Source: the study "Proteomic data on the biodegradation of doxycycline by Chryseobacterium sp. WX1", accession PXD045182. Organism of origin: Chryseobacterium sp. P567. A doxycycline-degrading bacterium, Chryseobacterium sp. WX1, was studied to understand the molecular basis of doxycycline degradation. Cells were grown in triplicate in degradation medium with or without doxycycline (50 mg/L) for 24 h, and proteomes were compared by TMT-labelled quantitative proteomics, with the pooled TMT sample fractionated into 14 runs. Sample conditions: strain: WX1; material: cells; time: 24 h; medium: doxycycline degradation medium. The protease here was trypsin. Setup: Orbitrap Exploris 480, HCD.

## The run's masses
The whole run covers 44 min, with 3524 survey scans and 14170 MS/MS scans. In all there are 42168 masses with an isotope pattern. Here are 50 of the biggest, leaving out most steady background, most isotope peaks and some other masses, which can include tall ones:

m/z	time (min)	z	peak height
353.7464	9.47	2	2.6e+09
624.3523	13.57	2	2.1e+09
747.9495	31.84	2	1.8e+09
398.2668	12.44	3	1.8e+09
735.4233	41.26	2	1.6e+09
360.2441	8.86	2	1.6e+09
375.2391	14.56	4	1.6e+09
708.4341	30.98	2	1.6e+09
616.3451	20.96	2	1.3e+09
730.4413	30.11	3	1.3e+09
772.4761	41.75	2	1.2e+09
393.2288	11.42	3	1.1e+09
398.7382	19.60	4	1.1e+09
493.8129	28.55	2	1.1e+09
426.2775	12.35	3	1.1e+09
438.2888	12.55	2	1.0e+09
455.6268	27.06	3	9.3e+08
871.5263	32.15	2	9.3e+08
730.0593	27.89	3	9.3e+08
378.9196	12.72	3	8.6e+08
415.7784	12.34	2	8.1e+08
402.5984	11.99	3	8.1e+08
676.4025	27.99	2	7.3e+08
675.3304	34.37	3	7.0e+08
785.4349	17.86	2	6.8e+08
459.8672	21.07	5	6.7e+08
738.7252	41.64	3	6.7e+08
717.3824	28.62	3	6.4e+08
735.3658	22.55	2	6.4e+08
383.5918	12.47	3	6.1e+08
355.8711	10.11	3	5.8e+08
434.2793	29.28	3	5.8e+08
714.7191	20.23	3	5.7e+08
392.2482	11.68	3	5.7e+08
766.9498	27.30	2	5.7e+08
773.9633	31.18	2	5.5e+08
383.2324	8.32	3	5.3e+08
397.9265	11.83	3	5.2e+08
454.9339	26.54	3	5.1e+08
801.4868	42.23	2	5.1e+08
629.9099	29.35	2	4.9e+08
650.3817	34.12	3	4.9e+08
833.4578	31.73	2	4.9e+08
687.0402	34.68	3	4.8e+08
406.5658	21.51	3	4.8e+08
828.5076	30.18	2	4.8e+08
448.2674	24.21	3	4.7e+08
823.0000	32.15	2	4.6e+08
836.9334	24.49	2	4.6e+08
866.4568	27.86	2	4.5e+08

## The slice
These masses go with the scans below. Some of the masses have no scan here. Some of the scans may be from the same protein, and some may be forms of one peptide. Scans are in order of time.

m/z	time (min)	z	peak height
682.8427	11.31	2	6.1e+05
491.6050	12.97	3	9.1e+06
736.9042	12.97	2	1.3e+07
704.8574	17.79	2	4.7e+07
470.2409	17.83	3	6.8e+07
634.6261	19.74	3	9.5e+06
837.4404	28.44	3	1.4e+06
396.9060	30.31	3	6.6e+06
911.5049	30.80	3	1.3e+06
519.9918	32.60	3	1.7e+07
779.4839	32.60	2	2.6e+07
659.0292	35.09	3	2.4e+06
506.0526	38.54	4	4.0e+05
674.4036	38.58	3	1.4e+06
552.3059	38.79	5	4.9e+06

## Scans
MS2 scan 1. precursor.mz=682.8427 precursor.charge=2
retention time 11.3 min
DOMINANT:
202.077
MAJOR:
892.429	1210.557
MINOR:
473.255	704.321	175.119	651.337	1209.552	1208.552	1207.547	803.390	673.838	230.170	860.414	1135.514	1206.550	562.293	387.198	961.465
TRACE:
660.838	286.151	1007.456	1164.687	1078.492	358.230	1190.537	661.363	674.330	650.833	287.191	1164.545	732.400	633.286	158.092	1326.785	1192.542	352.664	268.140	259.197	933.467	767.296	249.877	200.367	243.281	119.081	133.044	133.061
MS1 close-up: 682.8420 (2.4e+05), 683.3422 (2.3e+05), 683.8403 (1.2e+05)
Peak labels: immonium C(cam) at 133.04, y1-NH3 at 158.09, y1 at 175.12, cleaved tag at 230.17, a1 at 259.20, y2-NH3 at 286.15, b1 at 287.19, b2 at 358.23, y3-NH3 at 387.20, b3 at 473.26, y5 at 562.29, b4 at 633.29, y6 at 661.36, p-H2O++ at 673.84, p-NH3++ at 674.33, b5 at 704.32, y7 at 732.40, b6 at 803.39, b7 at 860.41, y8 at 892.43, a8 at 933.47, b8 at 961.47, y9 at 1007.46, y10 at 1078.49
Top candidate: (tmt)-GADC(cam)AVGTTQR - 99%
Protein: glycine dehydrogenase (aminomethyl-transferring) (gcvP, A0A411DL98, Chryseobacterium indologenes)

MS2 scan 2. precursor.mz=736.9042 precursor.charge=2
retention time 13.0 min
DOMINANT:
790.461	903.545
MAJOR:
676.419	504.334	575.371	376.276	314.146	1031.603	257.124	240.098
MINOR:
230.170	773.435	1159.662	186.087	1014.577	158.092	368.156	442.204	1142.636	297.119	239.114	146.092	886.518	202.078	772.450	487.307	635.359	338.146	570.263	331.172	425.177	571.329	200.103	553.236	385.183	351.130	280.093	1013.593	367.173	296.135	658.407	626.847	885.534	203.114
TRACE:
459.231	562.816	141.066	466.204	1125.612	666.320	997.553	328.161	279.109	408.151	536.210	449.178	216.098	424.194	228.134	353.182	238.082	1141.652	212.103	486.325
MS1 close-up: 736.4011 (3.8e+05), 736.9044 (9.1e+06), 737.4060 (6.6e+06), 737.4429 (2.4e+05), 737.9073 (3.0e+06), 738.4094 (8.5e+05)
Peak labels: a2 at 158.09, b2 at 186.09, int(AQ) at 200.10, int(NT) at 216.10, int(LN) at 228.13, cleaved tag at 230.17, int(QQ) at 257.12, b3-H2O at 296.14, b3-NH3 at 297.12, b3 at 314.15, int(AQQ) at 328.16, y1 at 376.28, int(QQQ) at 385.18, b4-H2O at 424.19, b4-NH3 at 425.18, b4 at 442.20, y2-H2O at 486.33, y2-NH3 at 487.31, y2 at 504.33, b5-NH3 at 553.24, b5 at 570.26, y8-H2O++ at 571.33, y3 at 575.37, y9-H2O++ at 635.36, y4-H2O at 658.41, b6-NH3 at 666.32, y4 at 676.42, y5-H2O at 772.45, y5-NH3 at 773.44, y5 at 790.46, y6-H2O at 885.53, y6-NH3 at 886.52, y6 at 903.55, y7-H2O at 1013.59, y7-NH3 at 1014.58, y7 at 1031.60, y8-H2O at 1141.65, y8-NH3 at 1142.64, y8 at 1159.66
Top candidate: NAQQQLNTAQK(tmt) - 99%
Protein: Efflux RND transporter periplasmic adaptor subunit (EU348_05145, A0A411DJS4, Chryseobacterium indologenes)

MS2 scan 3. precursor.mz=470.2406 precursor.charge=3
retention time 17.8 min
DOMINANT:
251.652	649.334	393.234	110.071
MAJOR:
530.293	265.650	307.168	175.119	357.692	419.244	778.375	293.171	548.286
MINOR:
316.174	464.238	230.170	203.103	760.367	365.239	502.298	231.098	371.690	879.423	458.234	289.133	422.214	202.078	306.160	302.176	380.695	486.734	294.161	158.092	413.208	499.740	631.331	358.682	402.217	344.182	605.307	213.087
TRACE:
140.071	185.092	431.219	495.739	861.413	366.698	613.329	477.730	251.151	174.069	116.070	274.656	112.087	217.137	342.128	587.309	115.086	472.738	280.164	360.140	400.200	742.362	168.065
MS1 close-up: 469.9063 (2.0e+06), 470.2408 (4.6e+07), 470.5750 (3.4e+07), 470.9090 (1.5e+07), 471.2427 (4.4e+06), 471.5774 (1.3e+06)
Peak labels: immonium H at 110.07, immonium R-NH3 at 112.09, y1-NH3 at 158.09, y1 at 175.12, int(TE-CO) at 203.10, int(TE-H2O) at 213.09, cleaved tag at 230.17, int(TE) at 231.10, b2++ at 265.65, y2-NH3 at 289.13, y2 at 306.16, b3-H2O++ at 307.17, b3++ at 316.17, int(ETE-H2O) at 342.13, int(TEL) at 344.18, int(ETE) at 360.14, a1 at 365.24, b4-H2O++ at 371.69, b4++ at 380.70, b1 at 393.23, y3-NH3 at 402.22, y3 at 419.24, b5-H2O++ at 422.21, b5++ at 431.22, p-H2O+++ at 464.24, b6-H2O++ at 486.73, b6++ at 495.74, y8-H2O++ at 499.74, a2 at 502.30, b2 at 530.29, y4 at 548.29, b3-H2O at 613.33, y5 at 649.33, y6-H2O at 760.37, y6 at 778.38, y7 at 879.42
Top candidate: (tmt)-YHTETELMR - 99%
Protein: glycine dehydrogenase (aminomethyl-transferring) (gcvP, A0A411DL98, Chryseobacterium indologenes)

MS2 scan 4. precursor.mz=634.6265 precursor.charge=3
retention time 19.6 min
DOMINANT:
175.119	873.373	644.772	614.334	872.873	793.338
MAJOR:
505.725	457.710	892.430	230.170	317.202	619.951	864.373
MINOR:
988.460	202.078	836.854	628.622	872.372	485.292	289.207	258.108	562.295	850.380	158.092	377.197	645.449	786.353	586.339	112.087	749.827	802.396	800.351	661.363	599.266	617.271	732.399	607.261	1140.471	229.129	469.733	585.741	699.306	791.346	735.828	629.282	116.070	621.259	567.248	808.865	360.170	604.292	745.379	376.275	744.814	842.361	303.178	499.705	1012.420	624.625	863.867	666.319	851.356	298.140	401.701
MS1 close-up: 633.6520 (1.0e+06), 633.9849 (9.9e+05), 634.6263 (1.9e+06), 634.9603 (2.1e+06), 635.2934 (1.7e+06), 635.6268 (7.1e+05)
Relative to scan 1, this peptide measures about 537.19 Da heavier. Shared peaks include that scan's y1, y5, y6, y7 and y8.
Peak labels: immonium R-NH3 at 112.09, y1-NH3 at 158.09, y1 at 175.12, cleaved tag at 230.17, a1 at 289.21, int(PAE) at 298.14, y2 at 303.18, b1 at 317.20, b3 at 485.29, y5 at 562.30, a4 at 586.34, b4 at 614.33, p-H2O+++ at 628.62, y12++ at 644.77, y6 at 661.36, y7 at 732.40, y14++ at 744.81, b5 at 745.38, y15++ at 793.34, b6 at 802.40, y8 at 892.43, y9-NH3 at 1012.42, y11-NH3 at 1140.47
Top candidate: (tmt)-SPAEMGADC(cam)AVGTTQR with a sodium ion in place of a proton (+21.982 Da) (unlocalised) - 90%
Protein: glycine dehydrogenase (aminomethyl-transferring) (gcvP, A0A411DL98, Chryseobacterium indologenes)

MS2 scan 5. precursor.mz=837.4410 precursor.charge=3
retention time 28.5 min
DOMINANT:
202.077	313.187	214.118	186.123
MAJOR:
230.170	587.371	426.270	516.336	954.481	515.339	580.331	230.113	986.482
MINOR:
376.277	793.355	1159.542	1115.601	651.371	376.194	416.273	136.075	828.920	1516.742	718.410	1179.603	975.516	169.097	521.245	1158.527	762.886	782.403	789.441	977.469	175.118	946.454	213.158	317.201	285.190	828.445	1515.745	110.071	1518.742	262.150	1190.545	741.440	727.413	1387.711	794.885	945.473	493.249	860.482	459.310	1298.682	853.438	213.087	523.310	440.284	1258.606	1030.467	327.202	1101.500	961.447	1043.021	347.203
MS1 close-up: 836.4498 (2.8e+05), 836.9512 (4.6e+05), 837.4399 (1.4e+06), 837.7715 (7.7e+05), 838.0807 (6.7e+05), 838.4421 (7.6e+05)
Peak labels: immonium H at 110.07, a2 at 186.12, b2 at 214.12, int(ASA) at 230.11, cleaved tag at 230.17, a3 at 285.19, b3 at 313.19, y1 at 376.28, b4 at 426.27, y2-CH4SO at 459.31, y3-CH4SO at 516.34, int(PQSAH) at 521.25, y2 at 523.31, y3 at 580.33, y4-CH4SO at 587.37, y4 at 651.37, y5-CH4SO at 718.41, y5 at 782.40, y14++ at 794.89, y6 at 853.44, y7-CH4SO at 860.48, y18-CH4SO++ at 954.48, y18-H2O++ at 977.47, y18++ at 986.48, y19++ at 1043.02, y10-CH4SO at 1115.60, y10 at 1179.60, y13-CH4SO at 1387.71
Top candidate: NVVLIPQSAHGTNPASAAMAGM(ox)K(tmt) - 99%
Protein: glycine dehydrogenase (aminomethyl-transferring) (gcvP, A0A411DL98, Chryseobacterium indologenes)

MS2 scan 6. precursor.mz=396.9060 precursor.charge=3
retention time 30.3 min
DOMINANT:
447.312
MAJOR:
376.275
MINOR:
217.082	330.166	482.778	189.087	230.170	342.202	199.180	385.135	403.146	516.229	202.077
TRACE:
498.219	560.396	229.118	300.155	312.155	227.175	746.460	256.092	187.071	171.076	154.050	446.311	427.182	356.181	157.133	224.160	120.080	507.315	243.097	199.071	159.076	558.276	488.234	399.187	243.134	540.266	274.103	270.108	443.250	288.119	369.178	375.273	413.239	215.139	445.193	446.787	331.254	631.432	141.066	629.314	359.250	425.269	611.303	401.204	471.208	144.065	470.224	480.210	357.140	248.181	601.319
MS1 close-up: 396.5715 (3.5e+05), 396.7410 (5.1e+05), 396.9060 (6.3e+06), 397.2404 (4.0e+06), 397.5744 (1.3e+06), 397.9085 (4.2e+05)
Peak labels: int(DA-CO) at 159.08, int(DA) at 187.07, a2 at 189.09, b2-H2O at 199.07, int(LI-CO) at 199.18, int(EL-CO) at 215.14, b2 at 217.08, y2++ at 224.16, int(LI) at 227.18, int(ID) at 229.12, cleaved tag at 230.17, int(EL) at 243.13, int(IDA) at 300.16, b3-H2O at 312.16, b3 at 330.17, int(LID) at 342.20, y1-NH3 at 359.25, y1 at 376.28, int(LIDA) at 413.24, b4 at 443.25, y2 at 447.31, b5-H2O at 540.27, b5 at 558.28, y3 at 560.40, a6 at 601.32, b6-H2O at 611.30, b6 at 629.31, y4 at 631.43, y5 at 746.46
Top candidate: SELIDAIAK(tmt) - 99%
Protein: HU family DNA-binding protein (EG352_10755, A0A1Z3W477, Chryseobacterium indologenes)

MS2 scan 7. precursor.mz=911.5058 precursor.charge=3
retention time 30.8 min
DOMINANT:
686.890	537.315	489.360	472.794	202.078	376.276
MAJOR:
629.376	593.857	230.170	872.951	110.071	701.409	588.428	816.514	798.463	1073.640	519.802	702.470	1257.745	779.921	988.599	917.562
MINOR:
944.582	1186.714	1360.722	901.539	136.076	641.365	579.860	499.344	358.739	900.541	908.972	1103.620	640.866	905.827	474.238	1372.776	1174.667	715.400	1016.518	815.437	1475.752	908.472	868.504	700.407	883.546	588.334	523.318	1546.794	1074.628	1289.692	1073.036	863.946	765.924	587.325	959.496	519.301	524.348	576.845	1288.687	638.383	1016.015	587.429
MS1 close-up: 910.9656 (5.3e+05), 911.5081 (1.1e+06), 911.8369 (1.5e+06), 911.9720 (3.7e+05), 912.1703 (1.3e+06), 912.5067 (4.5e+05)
Peak labels: cleaved tag at 230.17, b2++ at 358.74, y1 at 376.28, b4++ at 472.79, y2 at 489.36, b5++ at 537.32, b1 at 587.43, y3 at 588.43, b6++ at 593.86, b7++ at 629.38, b8++ at 686.89, y4 at 702.47, b9++ at 715.40, b10++ at 779.92, b11++ at 815.44, y5 at 816.51, b12-H2O++ at 863.95, b12++ at 872.95, y6-NH3 at 900.54, p-NH3+++ at 905.83, b13++ at 908.47, b13++ isotope at 908.97, y6 at 917.56, b4 at 944.58, y7 at 988.60, b15++ at 1016.02, b15++ isotope at 1016.52, b16++ at 1073.04, y8 at 1103.62, y9 at 1174.67, b6 at 1186.71, b7 at 1257.75, y11 at 1360.72, b8 at 1372.78, y12 at 1475.75, y13 at 1546.79
Top candidate: (tmt)-K(tmt)EIDEIAN(deam)GEADATNNVLK(tmt) - 99%
Protein: glycine dehydrogenase (aminomethyl-transferring) (gcvP, A0A411DL98, Chryseobacterium indologenes)

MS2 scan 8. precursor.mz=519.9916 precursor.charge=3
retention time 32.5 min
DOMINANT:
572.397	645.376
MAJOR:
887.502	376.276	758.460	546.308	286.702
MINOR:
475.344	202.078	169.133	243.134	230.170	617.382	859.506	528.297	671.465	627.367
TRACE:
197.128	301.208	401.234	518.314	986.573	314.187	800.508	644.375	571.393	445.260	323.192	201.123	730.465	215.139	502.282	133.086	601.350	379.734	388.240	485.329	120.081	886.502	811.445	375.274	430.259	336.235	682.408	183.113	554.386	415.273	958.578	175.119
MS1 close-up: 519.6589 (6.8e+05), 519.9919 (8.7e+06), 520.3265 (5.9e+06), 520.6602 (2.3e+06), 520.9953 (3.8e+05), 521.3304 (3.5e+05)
Peak labels: int(VP-CO) at 169.13, int(TV-H2O) at 183.11, int(VP) at 197.13, int(TV) at 201.12, int(LE-CO) at 215.14, cleaved tag at 230.17, int(LE) at 243.13, y3++ at 286.70, b1 at 301.21, y4++ at 336.24, y1 at 376.28, b2 at 388.24, b3 at 445.26, y2 at 475.34, a4 at 518.31, b4-H2O at 528.30, b4 at 546.31, y3-H2O at 554.39, y3 at 572.40, a5 at 617.38, b5-H2O at 627.37, b5 at 645.38, y4 at 671.47, a6 at 730.47, b6 at 758.46, y5 at 800.51, a7 at 859.51, b7 at 887.50, a8 at 958.58, b8 at 986.57
Top candidate: (tmt)-ASGTVLEVPVK(tmt) - 99%
Protein: Efflux RND transporter periplasmic adaptor subunit (EU348_05145, A0A411DJS4, Chryseobacterium indologenes)

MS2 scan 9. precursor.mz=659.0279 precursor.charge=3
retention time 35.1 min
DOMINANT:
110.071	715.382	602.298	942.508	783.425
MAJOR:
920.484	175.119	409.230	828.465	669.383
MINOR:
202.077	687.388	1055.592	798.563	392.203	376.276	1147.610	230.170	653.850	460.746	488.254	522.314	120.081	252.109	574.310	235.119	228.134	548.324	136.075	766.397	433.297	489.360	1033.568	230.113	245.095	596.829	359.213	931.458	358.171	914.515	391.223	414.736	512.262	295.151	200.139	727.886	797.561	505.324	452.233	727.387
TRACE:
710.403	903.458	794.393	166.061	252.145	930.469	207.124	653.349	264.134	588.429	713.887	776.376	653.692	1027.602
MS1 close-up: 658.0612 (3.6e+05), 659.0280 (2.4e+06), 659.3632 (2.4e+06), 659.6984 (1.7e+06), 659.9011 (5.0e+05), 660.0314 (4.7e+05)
Peak labels: immonium H at 110.07, immonium F at 120.08, y1 at 175.12, int(NL-CO) at 200.14, int(PH-CO) at 207.12, int(NL) at 228.13, cleaved tag at 230.17, int(PH) at 235.12, int(HN) at 252.11, y2-NH3 at 295.15, b1 at 359.21, y3-NH3 at 392.20, y3 at 409.23, y7-NH3++ at 452.23, y7++ at 460.75, b2 at 488.25, int(IHNF) at 512.26, y4 at 522.31, y9++ at 574.31, b8++ at 596.83, b3 at 602.30, p-NH3+++ at 653.35, b9++ at 653.85, y5 at 669.38, y11++ at 687.39, b4 at 715.38, b10++ at 727.39, b10++ isotope at 727.89, y6-NH3 at 766.40, y6 at 783.43, b5 at 828.47, y7-NH3 at 903.46, a6 at 914.52, y7 at 920.48, b6 at 942.51, a7 at 1027.60, y8 at 1033.57, b7 at 1055.59, y9 at 1147.61
Top candidate: (tmt)-EENLINIHNFLPHR - 50% or (tmt)-EENIINIHNFLPHR - 50%
Leucine and isoleucine cannot be told apart here.
Protein: ABC transporter permease (EG352_13310, A0AAD1DVC5, Chryseobacterium indologenes)

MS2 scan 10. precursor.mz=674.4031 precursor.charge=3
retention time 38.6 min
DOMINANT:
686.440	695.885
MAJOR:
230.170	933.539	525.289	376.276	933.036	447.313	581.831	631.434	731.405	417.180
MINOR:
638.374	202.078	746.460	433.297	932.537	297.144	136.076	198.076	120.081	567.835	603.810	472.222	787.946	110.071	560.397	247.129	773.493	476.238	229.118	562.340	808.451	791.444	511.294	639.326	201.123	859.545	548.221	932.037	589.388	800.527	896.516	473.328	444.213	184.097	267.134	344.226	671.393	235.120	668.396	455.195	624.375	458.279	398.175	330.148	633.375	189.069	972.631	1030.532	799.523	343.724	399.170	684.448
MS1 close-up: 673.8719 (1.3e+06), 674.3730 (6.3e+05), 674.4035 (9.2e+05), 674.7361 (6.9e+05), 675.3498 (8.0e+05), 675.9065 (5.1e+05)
Against scan 6, the neutral mass is about 832.49 Da heavier. The peaks in common include that scan's y1, y2, y3, y4 and y5.
Peak labels: cleaved tag at 230.17, y1 at 376.28, y2 at 447.31, b2 at 476.24, b5++ at 525.29, y3 at 560.40, b6++ at 581.83, y4 at 631.43, b7++ at 638.37, p-H2O+++ at 668.40, b8++ at 695.89, b9++ at 731.41, y5 at 746.46, b10++ at 787.95, y6 at 859.55, y7 at 972.63
Top candidate: (tmt)-MN(deam)K(tmt)SELIDAIAK(tmt) - 95%
Protein: HU family DNA-binding protein (EG352_10755, A0A1Z3W477, Chryseobacterium indologenes)

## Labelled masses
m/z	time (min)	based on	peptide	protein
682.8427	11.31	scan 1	(tmt)-GADC(cam)AVGTTQR	gcvP
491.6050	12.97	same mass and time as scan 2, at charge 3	NAQQQLNTAQK(tmt)	Efflux RND transporter periplasmic adaptor subunit (A0A411DJS4)
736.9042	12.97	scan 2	NAQQQLNTAQK(tmt)	Efflux RND transporter periplasmic adaptor subunit (A0A411DJS4)
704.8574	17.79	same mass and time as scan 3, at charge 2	(tmt)-YHTETELMR	gcvP
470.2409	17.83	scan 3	(tmt)-YHTETELMR	gcvP
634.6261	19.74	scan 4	(tmt)-SPAEMGADC(cam)AVGTTQR + a sodium ion in place of a proton (+21.982 Da) (site open)	gcvP
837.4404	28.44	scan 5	NVVLIPQSAHGTNPASAAMAGM(ox)K(tmt)	gcvP
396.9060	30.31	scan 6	SELIDAIAK(tmt)	HU family DNA-binding protein (A0A1Z3W477)
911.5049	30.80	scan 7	(tmt)-K(tmt)EIDEIAN(deam)GEADATNNVLK(tmt)	gcvP
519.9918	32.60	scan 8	(tmt)-ASGTVLEVPVK(tmt)	Efflux RND transporter periplasmic adaptor subunit (A0A411DJS4)
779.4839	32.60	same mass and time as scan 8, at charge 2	(tmt)-ASGTVLEVPVK(tmt)	Efflux RND transporter periplasmic adaptor subunit (A0A411DJS4)
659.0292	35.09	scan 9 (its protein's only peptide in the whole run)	(tmt)-EENLINIHNFLPHR (I or L uncertain)	ABC transporter permease (A0AAD1DVC5) (rests on one peptide)
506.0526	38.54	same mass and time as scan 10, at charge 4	(tmt)-MN(deam)K(tmt)SELIDAIAK(tmt)	HU family DNA-binding protein (A0A1Z3W477)
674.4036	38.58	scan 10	(tmt)-MN(deam)K(tmt)SELIDAIAK(tmt)	HU family DNA-binding protein (A0A1Z3W477)
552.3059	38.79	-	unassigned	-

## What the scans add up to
- Scans 1, 3, 4, 5 and 7: 5 peptides of glycine dehydrogenase (aminomethyl-transferring) (gcvP, A0A411DL98, Chryseobacterium indologenes). These scans cover residues 253-268, 476-484, 590-612 and 872-890 of its 952 residues.
- Scans 2 and 8: 2 peptides of Efflux RND transporter periplasmic adaptor subunit (EU348_05145, A0A411DJS4, Chryseobacterium indologenes). These scans cover residues 169-179 and 206-216 of its 405 residues.
- Scans 6 and 10: 2 peptides of HU family DNA-binding protein (EG352_10755, A0A1Z3W477, Chryseobacterium indologenes). These scans cover residues 1-12 of its 96 residues.